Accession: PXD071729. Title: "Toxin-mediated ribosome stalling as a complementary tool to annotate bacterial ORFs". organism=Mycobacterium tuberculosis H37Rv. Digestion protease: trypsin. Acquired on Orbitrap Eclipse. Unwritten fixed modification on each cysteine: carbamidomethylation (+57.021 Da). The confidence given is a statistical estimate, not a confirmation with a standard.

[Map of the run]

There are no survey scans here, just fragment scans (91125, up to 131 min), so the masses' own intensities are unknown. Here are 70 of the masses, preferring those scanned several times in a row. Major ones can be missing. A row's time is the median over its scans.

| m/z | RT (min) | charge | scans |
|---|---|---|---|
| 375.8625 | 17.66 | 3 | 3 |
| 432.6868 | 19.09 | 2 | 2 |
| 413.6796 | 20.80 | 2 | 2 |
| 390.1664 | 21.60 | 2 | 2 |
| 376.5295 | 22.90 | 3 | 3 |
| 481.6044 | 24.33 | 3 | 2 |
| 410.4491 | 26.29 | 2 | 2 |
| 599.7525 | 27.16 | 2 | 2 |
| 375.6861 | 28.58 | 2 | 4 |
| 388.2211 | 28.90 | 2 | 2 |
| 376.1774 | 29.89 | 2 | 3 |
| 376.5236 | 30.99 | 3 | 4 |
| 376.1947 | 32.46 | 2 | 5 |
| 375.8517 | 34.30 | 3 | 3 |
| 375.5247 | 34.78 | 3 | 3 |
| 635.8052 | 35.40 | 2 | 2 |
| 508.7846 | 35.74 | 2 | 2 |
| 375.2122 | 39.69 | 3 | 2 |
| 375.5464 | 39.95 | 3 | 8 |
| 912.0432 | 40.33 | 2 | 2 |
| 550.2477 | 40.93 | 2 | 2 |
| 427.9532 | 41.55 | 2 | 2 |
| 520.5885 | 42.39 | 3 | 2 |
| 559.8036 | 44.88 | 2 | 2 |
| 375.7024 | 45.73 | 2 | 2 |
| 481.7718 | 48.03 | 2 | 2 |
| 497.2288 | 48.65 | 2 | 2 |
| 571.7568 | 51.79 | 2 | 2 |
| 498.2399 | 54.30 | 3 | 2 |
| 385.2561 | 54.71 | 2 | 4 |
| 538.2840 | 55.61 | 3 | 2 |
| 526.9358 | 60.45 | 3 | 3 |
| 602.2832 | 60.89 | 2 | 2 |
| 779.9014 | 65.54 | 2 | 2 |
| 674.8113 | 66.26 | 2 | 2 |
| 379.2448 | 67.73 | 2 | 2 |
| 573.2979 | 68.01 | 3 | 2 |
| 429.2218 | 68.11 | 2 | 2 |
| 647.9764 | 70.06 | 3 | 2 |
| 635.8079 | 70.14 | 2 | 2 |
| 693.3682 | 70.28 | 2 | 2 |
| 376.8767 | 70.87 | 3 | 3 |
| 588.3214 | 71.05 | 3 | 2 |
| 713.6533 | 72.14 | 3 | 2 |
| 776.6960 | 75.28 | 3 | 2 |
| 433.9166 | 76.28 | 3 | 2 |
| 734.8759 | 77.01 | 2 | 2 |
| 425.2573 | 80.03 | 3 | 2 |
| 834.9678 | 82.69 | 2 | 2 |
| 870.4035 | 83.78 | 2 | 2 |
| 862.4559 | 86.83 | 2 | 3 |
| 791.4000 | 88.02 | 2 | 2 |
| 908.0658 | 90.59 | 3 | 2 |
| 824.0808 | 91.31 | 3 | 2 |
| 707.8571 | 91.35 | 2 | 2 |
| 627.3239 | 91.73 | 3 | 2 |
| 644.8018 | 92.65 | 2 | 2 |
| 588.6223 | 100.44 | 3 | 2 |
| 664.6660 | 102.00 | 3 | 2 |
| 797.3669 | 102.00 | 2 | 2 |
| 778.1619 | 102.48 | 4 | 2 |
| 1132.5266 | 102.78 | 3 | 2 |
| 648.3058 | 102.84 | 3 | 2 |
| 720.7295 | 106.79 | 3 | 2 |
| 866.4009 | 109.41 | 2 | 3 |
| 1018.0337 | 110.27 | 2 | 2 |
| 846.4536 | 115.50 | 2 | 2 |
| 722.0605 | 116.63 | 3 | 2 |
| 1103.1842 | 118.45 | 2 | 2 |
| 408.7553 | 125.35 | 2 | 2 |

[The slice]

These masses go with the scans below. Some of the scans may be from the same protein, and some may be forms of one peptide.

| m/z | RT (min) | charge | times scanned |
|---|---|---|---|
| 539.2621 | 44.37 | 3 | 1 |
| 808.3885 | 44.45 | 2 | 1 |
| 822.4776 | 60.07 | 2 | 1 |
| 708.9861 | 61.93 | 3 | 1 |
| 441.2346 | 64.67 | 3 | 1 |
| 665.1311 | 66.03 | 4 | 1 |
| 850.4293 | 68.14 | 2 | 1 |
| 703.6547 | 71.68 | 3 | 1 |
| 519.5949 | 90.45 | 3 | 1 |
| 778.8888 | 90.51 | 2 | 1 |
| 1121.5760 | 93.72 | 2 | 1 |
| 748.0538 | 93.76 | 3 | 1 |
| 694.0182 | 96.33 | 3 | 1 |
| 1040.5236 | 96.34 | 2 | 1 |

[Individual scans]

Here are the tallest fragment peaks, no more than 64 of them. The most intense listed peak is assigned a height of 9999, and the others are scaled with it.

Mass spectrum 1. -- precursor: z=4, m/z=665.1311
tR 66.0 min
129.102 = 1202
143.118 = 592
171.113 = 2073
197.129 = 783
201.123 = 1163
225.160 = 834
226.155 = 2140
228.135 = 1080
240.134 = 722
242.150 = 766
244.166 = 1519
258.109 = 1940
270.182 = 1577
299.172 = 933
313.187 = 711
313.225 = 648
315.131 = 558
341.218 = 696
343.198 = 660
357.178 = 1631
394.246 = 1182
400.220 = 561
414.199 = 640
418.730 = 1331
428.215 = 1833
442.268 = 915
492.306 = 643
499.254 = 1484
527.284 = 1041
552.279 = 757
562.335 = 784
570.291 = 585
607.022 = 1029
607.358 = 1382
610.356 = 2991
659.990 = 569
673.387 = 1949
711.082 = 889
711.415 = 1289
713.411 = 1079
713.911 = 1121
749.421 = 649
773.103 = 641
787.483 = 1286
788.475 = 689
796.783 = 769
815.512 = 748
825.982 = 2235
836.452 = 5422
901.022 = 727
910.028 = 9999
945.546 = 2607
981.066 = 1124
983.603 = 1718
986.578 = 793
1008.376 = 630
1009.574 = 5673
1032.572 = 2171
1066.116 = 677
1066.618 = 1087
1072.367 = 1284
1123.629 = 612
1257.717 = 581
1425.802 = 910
Peptide: IGVAADIGAAPAPKPAPKPVPEPAPTPK
Probability correct: 99%
Alternative assignments: none
Peak labels: 244.166 -> y2 | 442.268 -> y4 | 610.356 -> y6 | 836.452 -> y8 | 418.730 -> y8^2+ | 1032.572 -> y10 | 1257.717 -> y12 | 1425.802 -> y14 | 713.411 -> y14^2+ | 825.982 -> y16^2+ | 910.028 -> y18^2+ | 607.022 -> y18^3+ | 945.546 -> y19^2+ | 981.066 -> y20^2+ | 1009.574 -> y21^2+ | 673.387 -> y21^3+ | 1066.116 -> y22^2+ | 711.082 -> y22^3+ | 1123.629 -> y23^2+ | 773.103 -> y24^3+ | 796.783 -> y25^3+ | 171.113 -> b2 | 270.182 -> b3 | 341.218 -> b4 | 527.284 -> b6 | 749.421 -> b17^2+ | 129.102 -> y1-H2O | 226.155 -> y2-H2O | 901.022 -> y18-H2O^2+ | 394.246 -> b5-H2O | 143.118 -> a2 | 313.225 -> a4 | 197.129 -> internal PV | 228.135 -> internal GVA | 240.134 -> internal AAP | 242.150 -> internal VAA | 258.109 -> internal AAD | 299.172 -> internal GVAA | 313.187 -> internal IGAA | 357.178 -> internal VAAD | 562.335 -> internal PAPKPA | 607.358 -> y18^3+ isotope | 711.415 -> y22^3+ isotope | 713.911 -> y14^2+ isotope | 1066.618 -> y22^2+ isotope

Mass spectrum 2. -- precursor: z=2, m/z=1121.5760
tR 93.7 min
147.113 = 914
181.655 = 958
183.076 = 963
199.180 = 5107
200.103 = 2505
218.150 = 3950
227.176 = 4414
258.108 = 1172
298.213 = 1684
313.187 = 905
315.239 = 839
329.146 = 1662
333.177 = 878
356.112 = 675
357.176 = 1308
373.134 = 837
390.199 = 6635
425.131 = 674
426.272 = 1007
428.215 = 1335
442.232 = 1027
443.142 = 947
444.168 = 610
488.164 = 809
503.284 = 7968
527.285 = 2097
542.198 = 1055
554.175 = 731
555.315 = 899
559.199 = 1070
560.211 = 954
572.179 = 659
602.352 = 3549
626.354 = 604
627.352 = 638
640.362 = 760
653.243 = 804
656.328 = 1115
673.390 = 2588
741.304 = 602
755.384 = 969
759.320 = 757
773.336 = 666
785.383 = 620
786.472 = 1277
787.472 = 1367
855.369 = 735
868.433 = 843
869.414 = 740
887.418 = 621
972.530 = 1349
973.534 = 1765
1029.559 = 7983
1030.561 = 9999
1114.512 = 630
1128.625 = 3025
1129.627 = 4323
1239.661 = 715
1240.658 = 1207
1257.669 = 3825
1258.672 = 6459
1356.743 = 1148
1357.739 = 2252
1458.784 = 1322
Peptide: IIAQEDDTVEVGGELAVIGDAK
Probability correct: 99%
Alternative assignments: none
Peak labels: 147.113 -> y1 | 218.150 -> y2 | 333.177 -> y3 | 390.199 -> y4 | 503.284 -> y5 | 602.352 -> y6 | 673.390 -> y7 | 786.472 -> y8 | 972.530 -> y10 | 1029.559 -> y11 | 1128.625 -> y12 | 1257.669 -> y13 | 1356.743 -> y14 | 227.176 -> b2 | 298.213 -> b3 | 426.272 -> b4 | 555.315 -> b5 | 1239.661 -> y13-H2O | 199.180 -> a2 | 200.103 -> internal AQ | 258.108 -> internal QE | 313.187 -> internal IAQ | 329.146 -> internal AQE | 357.176 -> internal GGEL | 373.134 -> internal QED | 442.232 -> internal IAQE | 488.164 -> internal QEDD | 1030.561 -> y11 isotope

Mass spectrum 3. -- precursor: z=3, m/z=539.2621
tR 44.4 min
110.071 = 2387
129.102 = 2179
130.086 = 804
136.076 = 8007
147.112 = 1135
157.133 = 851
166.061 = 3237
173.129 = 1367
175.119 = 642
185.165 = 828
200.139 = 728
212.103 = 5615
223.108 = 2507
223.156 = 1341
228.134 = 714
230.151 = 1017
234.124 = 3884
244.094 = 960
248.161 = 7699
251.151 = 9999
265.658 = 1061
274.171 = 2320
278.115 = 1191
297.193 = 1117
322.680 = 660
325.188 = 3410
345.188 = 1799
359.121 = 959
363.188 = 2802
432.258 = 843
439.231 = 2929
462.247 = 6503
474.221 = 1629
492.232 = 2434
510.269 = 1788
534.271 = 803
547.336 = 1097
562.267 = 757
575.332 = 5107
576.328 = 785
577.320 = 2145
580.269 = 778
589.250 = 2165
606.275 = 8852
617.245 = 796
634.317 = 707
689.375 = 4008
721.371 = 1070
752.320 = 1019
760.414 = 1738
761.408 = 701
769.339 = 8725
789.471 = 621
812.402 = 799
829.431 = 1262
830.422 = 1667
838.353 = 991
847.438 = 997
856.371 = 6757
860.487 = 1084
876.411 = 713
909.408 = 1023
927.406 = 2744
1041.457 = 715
Peptide: IHPNINASYNEDTK
Probability correct: 99%
Alternative assignments: none
Peak labels: 147.112 -> y1 | 248.161 -> y2 | 363.188 -> y3 | 492.232 -> y4 | 606.275 -> y5 | 769.339 -> y6 | 856.371 -> y7 | 927.406 -> y8 | 1041.457 -> y9 | 251.151 -> b2 | 462.247 -> b4 | 575.332 -> b5 | 689.375 -> b6 | 345.188 -> b6^2+ | 760.414 -> b7 | 847.438 -> b8 | 129.102 -> y1-H2O | 130.086 -> y1-NH3 | 230.151 -> y2-H2O | 474.221 -> y4-H2O | 589.250 -> y5-NH3 | 752.320 -> y6-NH3 | 838.353 -> y7-H2O | 829.431 -> b8-H2O | 830.422 -> b8-NH3 | 223.156 -> a2 | 547.336 -> a5 | 200.139 -> internal NI-CO | 212.103 -> internal PN | 228.134 -> internal NI | 244.094 -> internal NE | 278.115 -> internal YN | 325.188 -> internal PNI | 359.121 -> internal NED | 439.231 -> internal PNIN | 510.269 -> internal PNINA | 110.071 -> imm(H) | 136.076 -> imm(Y)

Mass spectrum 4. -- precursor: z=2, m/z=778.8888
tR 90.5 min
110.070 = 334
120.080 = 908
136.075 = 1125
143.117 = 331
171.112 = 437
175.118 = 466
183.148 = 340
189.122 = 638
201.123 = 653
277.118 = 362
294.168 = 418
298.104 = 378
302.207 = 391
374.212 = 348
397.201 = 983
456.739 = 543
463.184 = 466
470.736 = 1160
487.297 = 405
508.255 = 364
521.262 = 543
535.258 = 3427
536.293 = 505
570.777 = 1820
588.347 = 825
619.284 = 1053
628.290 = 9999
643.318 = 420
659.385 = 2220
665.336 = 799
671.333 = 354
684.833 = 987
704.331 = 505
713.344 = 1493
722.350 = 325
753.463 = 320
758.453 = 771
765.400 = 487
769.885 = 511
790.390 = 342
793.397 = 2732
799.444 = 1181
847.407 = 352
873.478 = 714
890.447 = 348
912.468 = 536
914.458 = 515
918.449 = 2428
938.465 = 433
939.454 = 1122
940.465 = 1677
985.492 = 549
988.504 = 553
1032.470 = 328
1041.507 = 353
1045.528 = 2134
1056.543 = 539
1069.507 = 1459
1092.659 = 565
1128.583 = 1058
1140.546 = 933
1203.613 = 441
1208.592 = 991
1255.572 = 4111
Peptide: HRLEEGAFEADLGL
Probability correct: 99%
Alternative assignments: none
Peak labels: 189.122 -> y2 | 302.207 -> y3 | 294.168 -> b2 | 536.293 -> b4 | 665.336 -> b5 | 793.397 -> b7 | 397.201 -> b7^2+ | 940.465 -> b8 | 470.736 -> b8^2+ | 1069.507 -> b9 | 535.258 -> b9^2+ | 1140.546 -> b10 | 570.777 -> b10^2+ | 1255.572 -> b11 | 628.290 -> b11^2+ | 684.833 -> b12^2+ | 713.344 -> b13^2+ | 171.112 -> y2-H2O | 619.284 -> b11-H2O^2+ | 704.331 -> b13-H2O^2+ | 765.400 -> a7 | 912.468 -> a8 | 1041.507 -> a9 | 769.885 -> p-H2O^2+ | 277.118 -> internal FE | 463.184 -> internal FEAD | 110.070 -> imm(H) | 120.080 -> imm(F)
Apparently also in the isolation window: TLYHQFGAPLYGDDVATLQAR, charge 3, m/z 779.39; its peaks: 175.118 -> y1 | 374.212 -> y3 | 487.297 -> y4 | 588.347 -> y5 | 643.318 -> b5 | 659.385 -> y6 | 758.453 -> y7 | 790.390 -> b6 | 847.407 -> b7 | 873.478 -> y8 | 918.449 -> b8 | 988.504 -> y9 | 1045.528 -> y10 | 1128.583 -> b10 | 1208.592 -> y11

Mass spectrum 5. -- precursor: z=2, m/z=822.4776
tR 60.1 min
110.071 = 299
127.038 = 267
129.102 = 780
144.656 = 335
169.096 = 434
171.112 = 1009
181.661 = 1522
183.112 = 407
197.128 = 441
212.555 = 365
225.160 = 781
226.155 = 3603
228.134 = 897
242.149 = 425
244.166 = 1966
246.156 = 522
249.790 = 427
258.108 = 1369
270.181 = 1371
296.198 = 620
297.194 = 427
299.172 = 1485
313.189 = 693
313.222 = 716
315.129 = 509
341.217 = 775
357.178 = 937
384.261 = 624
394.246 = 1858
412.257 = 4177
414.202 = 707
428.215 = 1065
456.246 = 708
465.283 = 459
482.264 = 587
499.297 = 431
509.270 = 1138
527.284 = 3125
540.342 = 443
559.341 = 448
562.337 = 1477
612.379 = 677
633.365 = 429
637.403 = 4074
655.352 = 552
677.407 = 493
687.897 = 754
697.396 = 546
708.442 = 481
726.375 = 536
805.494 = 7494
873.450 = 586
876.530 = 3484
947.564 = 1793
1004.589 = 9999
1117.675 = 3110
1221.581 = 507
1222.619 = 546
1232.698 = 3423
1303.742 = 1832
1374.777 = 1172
Against scan 1, the neutral mass is about 1013.55 Da lighter. Shared peaks include that scan's b2, b3, b4, b6 and y2. Shifted by that mass, divided by the ion's charge: that scan's y22^2+ to 559.341 (y12^2+ here).
Peptide: IGVAADIGAAPAPKPAPK
Probability correct: 99%
Alternative assignments: none
Peak labels: 244.166 -> y2 | 637.403 -> y6 | 708.442 -> y7 | 805.494 -> y8 | 876.530 -> y9 | 947.564 -> y10 | 1004.589 -> y11 | 1117.675 -> y12 | 559.341 -> y12^2+ | 1303.742 -> y14 | 1374.777 -> y15 | 687.897 -> y15^2+ | 171.112 -> b2 | 270.181 -> b3 | 341.217 -> b4 | 412.257 -> b5 | 527.284 -> b6 | 697.396 -> b8 | 1232.698 -> b14 | 129.102 -> y1-H2O | 226.155 -> y2-H2O | 297.194 -> y3-H2O | 394.246 -> b5-H2O | 509.270 -> b6-H2O | 313.222 -> a4 | 384.261 -> a5 | 169.096 -> internal AP | 228.134 -> internal GVA | 242.149 -> internal VAA | 258.108 -> internal AAD | 299.172 -> internal GVAA | 313.189 -> internal IGAA | 357.178 -> internal VAAD | 562.337 -> internal PAPKPA

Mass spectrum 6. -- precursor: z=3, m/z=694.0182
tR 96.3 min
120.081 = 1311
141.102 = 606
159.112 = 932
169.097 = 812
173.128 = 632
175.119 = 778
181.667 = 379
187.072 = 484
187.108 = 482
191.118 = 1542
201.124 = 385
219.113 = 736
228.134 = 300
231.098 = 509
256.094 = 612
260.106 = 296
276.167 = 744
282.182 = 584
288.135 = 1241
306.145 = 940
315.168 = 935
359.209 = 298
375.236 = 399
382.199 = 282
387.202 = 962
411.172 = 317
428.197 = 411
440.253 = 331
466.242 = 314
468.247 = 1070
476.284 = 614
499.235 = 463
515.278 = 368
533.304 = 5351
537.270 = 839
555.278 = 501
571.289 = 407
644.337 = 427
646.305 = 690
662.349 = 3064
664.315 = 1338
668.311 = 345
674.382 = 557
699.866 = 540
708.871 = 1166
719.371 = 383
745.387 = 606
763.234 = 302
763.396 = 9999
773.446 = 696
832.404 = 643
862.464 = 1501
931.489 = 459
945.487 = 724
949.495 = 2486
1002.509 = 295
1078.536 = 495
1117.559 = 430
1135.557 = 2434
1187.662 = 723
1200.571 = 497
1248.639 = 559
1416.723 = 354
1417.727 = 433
Peptide: AFSVQMPALGESVTEGTVTR
Probability correct: 99%
Alternative assignments: none
Peak labels: 175.119 -> y1 | 276.167 -> y2 | 375.236 -> y3 | 476.284 -> y4 | 533.304 -> y5 | 662.349 -> y6 | 763.396 -> y7 | 382.199 -> y7^2+ | 862.464 -> y8 | 949.495 -> y9 | 1078.536 -> y10 | 1135.557 -> y11 | 1248.639 -> y12 | 1416.723 -> y14 | 708.871 -> y14^2+ | 219.113 -> b2 | 306.145 -> b3 | 664.315 -> b6 | 832.404 -> b8 | 945.487 -> b9 | 1002.509 -> b10 | 644.337 -> y6-H2O | 745.387 -> y7-H2O | 931.489 -> y9-H2O | 466.242 -> y9-H2O^2+ | 1117.559 -> y11-H2O | 699.866 -> y14-H2O^2+ | 288.135 -> b3-H2O | 387.202 -> b4-H2O | 646.305 -> b6-H2O | 1200.571 -> b12-H2O | 191.118 -> a2 | 141.102 -> internal PA-CO | 159.112 -> internal SV-CO | 169.097 -> internal PA | 173.128 -> internal VT-CO | 187.072 -> internal GE | 187.108 -> internal SV | 201.124 -> internal VT | 228.134 -> internal VQ | 231.098 -> internal TE | 260.106 -> internal QM | 282.182 -> internal PAL | 315.168 -> internal SVQ | 428.197 -> internal QMPA | 468.247 -> internal PALGE | 555.278 -> internal PALGES | 120.081 -> imm(F) | 1417.727 -> y14 isotope

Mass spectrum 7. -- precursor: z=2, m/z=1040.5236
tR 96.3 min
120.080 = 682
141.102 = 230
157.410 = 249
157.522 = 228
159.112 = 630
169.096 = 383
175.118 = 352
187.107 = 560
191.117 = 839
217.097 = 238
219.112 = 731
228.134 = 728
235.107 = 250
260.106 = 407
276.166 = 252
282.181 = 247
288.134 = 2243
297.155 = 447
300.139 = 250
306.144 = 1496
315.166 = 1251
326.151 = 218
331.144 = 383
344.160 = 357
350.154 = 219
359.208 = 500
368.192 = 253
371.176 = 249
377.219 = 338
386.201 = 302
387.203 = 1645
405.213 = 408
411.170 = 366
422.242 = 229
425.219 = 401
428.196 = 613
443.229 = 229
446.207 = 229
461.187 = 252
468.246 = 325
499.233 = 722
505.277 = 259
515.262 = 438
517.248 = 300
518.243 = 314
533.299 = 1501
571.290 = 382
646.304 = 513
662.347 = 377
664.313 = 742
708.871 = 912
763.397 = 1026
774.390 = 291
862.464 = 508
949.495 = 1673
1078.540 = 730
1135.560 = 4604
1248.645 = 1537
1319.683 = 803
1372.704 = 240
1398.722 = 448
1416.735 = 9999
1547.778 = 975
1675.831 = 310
Same neutral mass as scan 6, at another charge and at about the same time. Recurring here: scan 6's y7, y8, y9, y10, y11, y12, y14 and y14^2+.
Peptide: AFSVQMPALGESVTEGTVTR
Probability correct: 99%
Alternative assignments: none
Peak labels: 175.118 -> y1 | 276.166 -> y2 | 533.299 -> y5 | 662.347 -> y6 | 763.397 -> y7 | 862.464 -> y8 | 949.495 -> y9 | 1078.540 -> y10 | 1135.560 -> y11 | 1248.645 -> y12 | 1319.683 -> y13 | 1416.735 -> y14 | 708.871 -> y14^2+ | 1547.778 -> y15 | 774.390 -> y15^2+ | 1675.831 -> y16 | 219.112 -> b2 | 306.144 -> b3 | 405.213 -> b4 | 664.313 -> b6 | 1398.722 -> y14-H2O | 288.134 -> b3-H2O | 387.203 -> b4-H2O | 515.262 -> b5-H2O | 646.304 -> b6-H2O | 191.117 -> a2 | 377.219 -> a4 | 141.102 -> internal PA-CO | 159.112 -> internal SV-CO | 169.096 -> internal PA | 187.107 -> internal SV | 217.097 -> internal FS-H2O | 228.134 -> internal VQ | 235.107 -> internal FS | 260.106 -> internal QM | 282.181 -> internal PAL | 297.155 -> internal SVQ-H2O | 300.139 -> internal MPA | 315.166 -> internal SVQ | 428.196 -> internal QMPA | 446.207 -> internal SVQM | 468.246 -> internal PALGE | 120.080 -> imm(F)

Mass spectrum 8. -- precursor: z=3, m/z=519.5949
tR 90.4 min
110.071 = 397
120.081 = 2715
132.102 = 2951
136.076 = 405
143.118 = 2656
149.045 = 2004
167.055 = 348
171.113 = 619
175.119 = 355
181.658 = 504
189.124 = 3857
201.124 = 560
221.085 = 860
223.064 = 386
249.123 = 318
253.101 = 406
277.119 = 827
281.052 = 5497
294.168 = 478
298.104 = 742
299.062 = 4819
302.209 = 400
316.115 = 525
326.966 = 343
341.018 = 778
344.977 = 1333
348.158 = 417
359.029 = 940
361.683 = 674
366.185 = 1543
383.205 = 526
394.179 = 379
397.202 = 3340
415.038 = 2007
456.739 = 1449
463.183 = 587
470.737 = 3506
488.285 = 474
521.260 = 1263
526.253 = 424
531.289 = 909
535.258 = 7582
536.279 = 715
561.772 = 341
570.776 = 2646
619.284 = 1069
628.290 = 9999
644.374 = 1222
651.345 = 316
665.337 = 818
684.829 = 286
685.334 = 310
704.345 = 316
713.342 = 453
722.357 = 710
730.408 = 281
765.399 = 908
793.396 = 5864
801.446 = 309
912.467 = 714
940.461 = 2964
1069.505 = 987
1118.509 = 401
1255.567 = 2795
Same neutral mass as scan 4, at another charge and at about the same time. Shared peaks include scan 4's b9^2+, b10^2+, b11, b11^2+, b12^2+, b13^2+, y2 and y3.
Peptide: HRLEEGAFEADLGL
Probability correct: 99%
Alternative assignments: none
Peak labels: 132.102 -> y1 | 189.124 -> y2 | 302.209 -> y3 | 294.168 -> b2 | 665.337 -> b5 | 722.357 -> b6 | 361.683 -> b6^2+ | 793.396 -> b7 | 397.202 -> b7^2+ | 940.461 -> b8 | 470.737 -> b8^2+ | 1069.505 -> b9 | 535.258 -> b9^2+ | 570.776 -> b10^2+ | 1255.567 -> b11 | 628.290 -> b11^2+ | 684.829 -> b12^2+ | 713.342 -> b13^2+ | 171.113 -> y2-H2O | 704.345 -> b6-H2O | 526.253 -> b9-H2O^2+ | 561.772 -> b10-H2O^2+ | 619.284 -> b11-H2O^2+ | 765.399 -> a7 | 912.467 -> a8 | 249.123 -> internal FE-CO | 277.119 -> internal FE | 298.104 -> internal EEG-H2O | 316.115 -> internal EEG | 348.158 -> internal AFE | 463.183 -> internal FEAD | 110.071 -> imm(H) | 120.081 -> imm(F) | 685.334 -> b12^2+ isotope

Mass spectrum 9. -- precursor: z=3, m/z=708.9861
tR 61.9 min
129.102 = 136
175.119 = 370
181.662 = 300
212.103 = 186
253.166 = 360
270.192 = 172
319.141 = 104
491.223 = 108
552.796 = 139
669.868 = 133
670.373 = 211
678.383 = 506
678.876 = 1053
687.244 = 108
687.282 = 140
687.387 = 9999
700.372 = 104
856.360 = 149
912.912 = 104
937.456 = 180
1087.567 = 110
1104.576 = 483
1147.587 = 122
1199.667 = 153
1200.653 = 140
Peptide: AASALDDDDADKVELCAM(ox)AK
Probability correct: 60%
Alternative assignments: none
Peak labels: 937.456 -> y8 | 856.360 -> y15^2+ | 912.912 -> y16^2+ | 129.102 -> y1-H2O | 212.103 -> b3-H2O

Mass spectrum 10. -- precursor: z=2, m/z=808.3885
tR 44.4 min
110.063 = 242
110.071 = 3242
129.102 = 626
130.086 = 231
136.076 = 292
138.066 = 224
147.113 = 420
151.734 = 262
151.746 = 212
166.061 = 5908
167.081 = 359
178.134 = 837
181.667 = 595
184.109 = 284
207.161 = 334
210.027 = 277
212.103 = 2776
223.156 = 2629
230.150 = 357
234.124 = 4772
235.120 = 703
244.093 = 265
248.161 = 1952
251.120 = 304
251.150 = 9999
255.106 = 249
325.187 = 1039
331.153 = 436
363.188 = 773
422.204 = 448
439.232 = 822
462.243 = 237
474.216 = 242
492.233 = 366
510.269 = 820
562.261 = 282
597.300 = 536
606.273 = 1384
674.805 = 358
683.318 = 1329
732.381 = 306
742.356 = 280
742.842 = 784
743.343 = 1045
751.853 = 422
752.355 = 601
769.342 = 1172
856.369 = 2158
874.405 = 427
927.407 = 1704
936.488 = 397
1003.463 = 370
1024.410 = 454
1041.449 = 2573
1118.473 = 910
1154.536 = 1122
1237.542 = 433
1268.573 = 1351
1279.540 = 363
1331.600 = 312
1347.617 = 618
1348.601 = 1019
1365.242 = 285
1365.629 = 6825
The same neutral mass as scan 3, in a different charge state and at about the same time. Recurring here: scan 3's y2, y3, y4, y5, y6, y7, y8 and y9.
Peptide: IHPNINASYNEDTK
Probability correct: 99%
Alternative assignments: none
Peak labels: 147.113 -> y1 | 248.161 -> y2 | 363.188 -> y3 | 492.233 -> y4 | 606.273 -> y5 | 769.342 -> y6 | 856.369 -> y7 | 927.407 -> y8 | 1041.449 -> y9 | 1154.536 -> y10 | 1268.573 -> y11 | 1365.629 -> y12 | 683.318 -> y12^2+ | 751.853 -> y13^2+ | 251.150 -> b2 | 462.243 -> b4 | 129.102 -> y1-H2O | 130.086 -> y1-NH3 | 230.150 -> y2-H2O | 474.216 -> y4-H2O | 1347.617 -> y12-H2O | 1348.601 -> y12-NH3 | 674.805 -> y12-NH3^2+ | 742.842 -> y13-H2O^2+ | 223.156 -> a2 | 184.109 -> internal PN-CO | 212.103 -> internal PN | 235.120 -> internal HP | 244.093 -> internal NE | 325.187 -> internal PNI | 439.232 -> internal PNIN | 510.269 -> internal PNINA | 597.300 -> internal PNINAS | 110.071 -> imm(H) | 136.076 -> imm(Y) | 743.343 -> y13-H2O^2+ isotope | 752.355 -> y13^2+ isotope

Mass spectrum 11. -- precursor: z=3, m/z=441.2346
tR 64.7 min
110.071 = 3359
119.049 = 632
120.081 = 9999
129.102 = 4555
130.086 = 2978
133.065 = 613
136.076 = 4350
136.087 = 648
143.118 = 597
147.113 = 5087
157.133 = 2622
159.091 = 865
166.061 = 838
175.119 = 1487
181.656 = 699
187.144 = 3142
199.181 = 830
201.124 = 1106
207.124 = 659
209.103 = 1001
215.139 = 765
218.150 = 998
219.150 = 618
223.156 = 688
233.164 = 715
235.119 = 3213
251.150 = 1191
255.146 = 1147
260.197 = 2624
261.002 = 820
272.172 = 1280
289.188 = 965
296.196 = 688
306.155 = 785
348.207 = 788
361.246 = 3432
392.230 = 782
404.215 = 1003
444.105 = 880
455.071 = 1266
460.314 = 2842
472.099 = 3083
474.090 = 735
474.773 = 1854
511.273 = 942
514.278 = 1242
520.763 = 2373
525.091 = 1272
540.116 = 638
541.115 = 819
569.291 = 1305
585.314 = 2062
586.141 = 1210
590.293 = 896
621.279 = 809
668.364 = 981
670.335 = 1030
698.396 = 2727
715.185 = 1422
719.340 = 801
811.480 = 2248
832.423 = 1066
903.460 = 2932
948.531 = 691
Peptide: LAPHALEWDAAK
Probability correct: 99%
Alternative assignments: none
Peak labels: 147.113 -> y1 | 218.150 -> y2 | 289.188 -> y3 | 404.215 -> y4 | 590.293 -> y5 | 719.340 -> y6 | 832.423 -> y7 | 903.460 -> y8 | 520.763 -> y9^2+ | 569.291 -> y10^2+ | 129.102 -> y1-H2O | 130.086 -> y1-NH3 | 201.124 -> y2-NH3 | 157.133 -> a2 | 306.155 -> internal APH | 110.071 -> imm(H) | 159.091 -> imm(W)
Apparently also in the isolation window: YPLHLIANQPR, charge 3, m/z 441.25; its peaks: 175.119 -> y1 | 272.172 -> y2 | 514.278 -> y4 | 585.314 -> y5 | 698.396 -> y6 | 811.480 -> y7

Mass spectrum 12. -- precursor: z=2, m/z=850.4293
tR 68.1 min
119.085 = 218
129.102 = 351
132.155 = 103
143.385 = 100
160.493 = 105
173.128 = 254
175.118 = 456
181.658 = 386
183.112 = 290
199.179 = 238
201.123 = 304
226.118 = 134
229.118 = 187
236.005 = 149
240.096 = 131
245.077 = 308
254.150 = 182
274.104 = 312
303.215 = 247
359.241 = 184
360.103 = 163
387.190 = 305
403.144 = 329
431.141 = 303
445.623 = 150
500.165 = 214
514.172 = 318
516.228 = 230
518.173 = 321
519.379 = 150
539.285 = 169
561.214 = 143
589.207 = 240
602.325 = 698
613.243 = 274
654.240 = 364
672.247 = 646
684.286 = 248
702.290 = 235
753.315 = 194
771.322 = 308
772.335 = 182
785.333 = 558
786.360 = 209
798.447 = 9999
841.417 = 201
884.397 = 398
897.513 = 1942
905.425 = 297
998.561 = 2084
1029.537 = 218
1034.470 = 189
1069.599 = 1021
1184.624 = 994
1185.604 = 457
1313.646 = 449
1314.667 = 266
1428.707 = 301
Peptide: ISADEDATVPVGGELAR
Probability correct: 99%
Alternative assignments: none
Peak labels: 175.118 -> y1 | 359.241 -> y3 | 602.325 -> y6 | 798.447 -> y8 | 897.513 -> y9 | 998.561 -> y10 | 1069.599 -> y11 | 1184.624 -> y12 | 1428.707 -> y14 | 201.123 -> b2 | 387.190 -> b4 | 516.228 -> b5 | 702.290 -> b7 | 183.112 -> b2-H2O | 254.150 -> b3-H2O | 613.243 -> b6-H2O | 684.286 -> b7-H2O | 785.333 -> b8-H2O | 884.397 -> b9-H2O | 173.128 -> a2 | 841.417 -> p-H2O^2+ | 245.077 -> internal DE | 274.104 -> internal SAD | 360.103 -> internal DED | 403.144 -> internal SADE | 431.141 -> internal ADED

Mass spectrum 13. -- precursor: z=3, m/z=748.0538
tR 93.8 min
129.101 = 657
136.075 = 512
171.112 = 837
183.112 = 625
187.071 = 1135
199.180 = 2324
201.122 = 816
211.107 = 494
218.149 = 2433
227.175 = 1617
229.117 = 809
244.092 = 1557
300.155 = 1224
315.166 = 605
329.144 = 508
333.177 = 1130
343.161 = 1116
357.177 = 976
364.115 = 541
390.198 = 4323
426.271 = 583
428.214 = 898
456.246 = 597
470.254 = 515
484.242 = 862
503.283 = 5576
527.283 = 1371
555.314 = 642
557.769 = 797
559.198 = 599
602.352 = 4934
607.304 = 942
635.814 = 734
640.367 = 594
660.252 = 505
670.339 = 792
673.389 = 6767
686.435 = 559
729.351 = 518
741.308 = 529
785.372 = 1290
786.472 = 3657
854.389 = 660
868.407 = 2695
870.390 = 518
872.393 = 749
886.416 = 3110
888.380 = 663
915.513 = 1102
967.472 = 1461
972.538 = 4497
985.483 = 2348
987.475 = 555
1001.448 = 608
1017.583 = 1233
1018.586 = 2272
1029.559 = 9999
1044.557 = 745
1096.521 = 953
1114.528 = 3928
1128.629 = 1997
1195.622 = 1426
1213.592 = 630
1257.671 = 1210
The same neutral mass as scan 2, in a different charge state and at about the same time. Recurring here: that scan's y5, y6, y7, y8, y10, y11, y12 and y13.
Peptide: IIAQEDDTVEVGGELAVIGDAK
Probability correct: 99%
Alternative assignments: none
Peak labels: 218.149 -> y2 | 333.177 -> y3 | 390.198 -> y4 | 503.283 -> y5 | 602.352 -> y6 | 673.389 -> y7 | 786.472 -> y8 | 915.513 -> y9 | 972.538 -> y10 | 1029.559 -> y11 | 1128.629 -> y12 | 1257.671 -> y13 | 227.175 -> b2 | 426.271 -> b4 | 555.314 -> b5 | 670.339 -> b6 | 785.372 -> b7 | 886.416 -> b8 | 985.483 -> b9 | 1114.528 -> b10 | 1213.592 -> b11 | 129.101 -> y1-H2O | 201.122 -> y2-NH3 | 315.166 -> y3-H2O | 868.407 -> b8-H2O | 967.472 -> b9-H2O | 1096.521 -> b10-H2O | 199.180 -> a2 | 171.112 -> internal AV | 187.071 -> internal GE | 211.107 -> internal VE-H2O | 229.117 -> internal VE | 244.092 -> internal GGE | 300.155 -> internal GEL | 329.144 -> internal AQE | 343.161 -> internal EVGG | 357.177 -> internal GGEL

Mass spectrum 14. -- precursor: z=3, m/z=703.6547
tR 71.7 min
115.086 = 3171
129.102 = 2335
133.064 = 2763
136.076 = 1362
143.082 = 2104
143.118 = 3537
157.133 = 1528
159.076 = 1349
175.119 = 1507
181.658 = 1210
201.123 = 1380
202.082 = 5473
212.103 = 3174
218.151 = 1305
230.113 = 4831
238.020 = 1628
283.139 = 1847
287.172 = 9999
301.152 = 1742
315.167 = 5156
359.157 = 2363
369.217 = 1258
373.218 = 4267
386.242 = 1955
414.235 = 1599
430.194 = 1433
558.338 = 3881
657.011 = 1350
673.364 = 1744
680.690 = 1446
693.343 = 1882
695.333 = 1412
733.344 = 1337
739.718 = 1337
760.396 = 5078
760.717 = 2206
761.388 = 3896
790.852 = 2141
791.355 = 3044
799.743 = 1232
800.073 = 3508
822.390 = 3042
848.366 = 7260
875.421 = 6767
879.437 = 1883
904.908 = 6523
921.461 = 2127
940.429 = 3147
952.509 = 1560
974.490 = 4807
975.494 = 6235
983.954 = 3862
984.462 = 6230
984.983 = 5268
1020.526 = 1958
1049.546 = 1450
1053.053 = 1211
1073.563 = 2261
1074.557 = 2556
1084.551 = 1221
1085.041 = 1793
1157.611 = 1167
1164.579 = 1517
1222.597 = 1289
Peptide: AASALDDDDADKVELCAMAK
Probability correct: 99%
Alternative assignments: none
Peak labels: 218.151 -> y2 | 693.343 -> y6 | 822.390 -> y7 | 921.461 -> y8 | 1049.546 -> y9 | 1164.579 -> y10 | 733.344 -> y13^2+ | 790.852 -> y14^2+ | 848.366 -> y15^2+ | 904.908 -> y16^2+ | 940.429 -> y17^2+ | 983.954 -> y18^2+ | 143.082 -> b2 | 230.113 -> b3 | 301.152 -> b4 | 414.235 -> b5 | 129.102 -> y1-H2O | 201.123 -> y2-NH3 | 212.103 -> b3-H2O | 283.139 -> b4-H2O | 115.086 -> a2 | 386.242 -> a5 | 430.194 -> internal DADK | 791.355 -> y14^2+ isotope | 984.462 -> y18^2+ isotope
Apparently also in the isolation window: SGGIVTQEAPIHVSNVM(ox)VVDSDGKPTR, charge 4, m/z 703.11; its peaks: 175.119 -> y1 | 202.082 -> b3 | 315.167 -> b4 | 373.218 -> y3 | 558.338 -> y5 | 673.364 -> y6 | 760.396 -> y7 | 875.421 -> y8 | 974.490 -> y9 | 1073.563 -> y10

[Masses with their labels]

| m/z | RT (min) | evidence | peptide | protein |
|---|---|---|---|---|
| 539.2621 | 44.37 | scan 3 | IHPNINASYNEDTK | dlaT |
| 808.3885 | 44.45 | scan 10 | IHPNINASYNEDTK | dlaT |
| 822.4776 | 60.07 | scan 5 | IGVAADIGAAPAPKPAPK | dlaT |
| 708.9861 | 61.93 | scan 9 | AASALDDDDADKVELCAM(ox)AK (uncertain) | fadE9, if the peptide is right |
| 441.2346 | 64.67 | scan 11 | LAPHALEWDAAK | fadE9 |
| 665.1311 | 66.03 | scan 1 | IGVAADIGAAPAPKPAPKPVPEPAPTPK | dlaT |
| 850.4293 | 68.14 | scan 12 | ISADEDATVPVGGELAR | dlaT |
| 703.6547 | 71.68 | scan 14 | AASALDDDDADKVELCAMAK | fadE9 |
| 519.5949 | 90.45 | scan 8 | HRLEEGAFEADLGL | dlaT |
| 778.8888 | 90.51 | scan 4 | HRLEEGAFEADLGL | dlaT |
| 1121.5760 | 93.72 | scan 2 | IIAQEDDTVEVGGELAVIGDAK | dlaT |
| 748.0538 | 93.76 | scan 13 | IIAQEDDTVEVGGELAVIGDAK | dlaT |
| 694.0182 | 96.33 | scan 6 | AFSVQMPALGESVTEGTVTR | dlaT |
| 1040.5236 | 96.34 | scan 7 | AFSVQMPALGESVTEGTVTR | dlaT |

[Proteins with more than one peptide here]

- Scans 1, 2, 3, 4, 5, 6, 7, 8, 10, 12 and 13: 7 peptides of Dihydrolipoyllysine-residue acetyltransferase component of pyruvate dehydrogenase complex (dlaT, P9WIS7). These scans cover residues 2-21, 59-80, 178-222, 388-401 and 540-553 of its 553 residues.
- Scans 11 and 14: 2 peptides of Probable acyl-CoA dehydrogenase FadE9 (fadE9, I6Y4R2). These scans cover residues 23-34 and 306-325 of its 390 residues. Scan 9 may belong here too.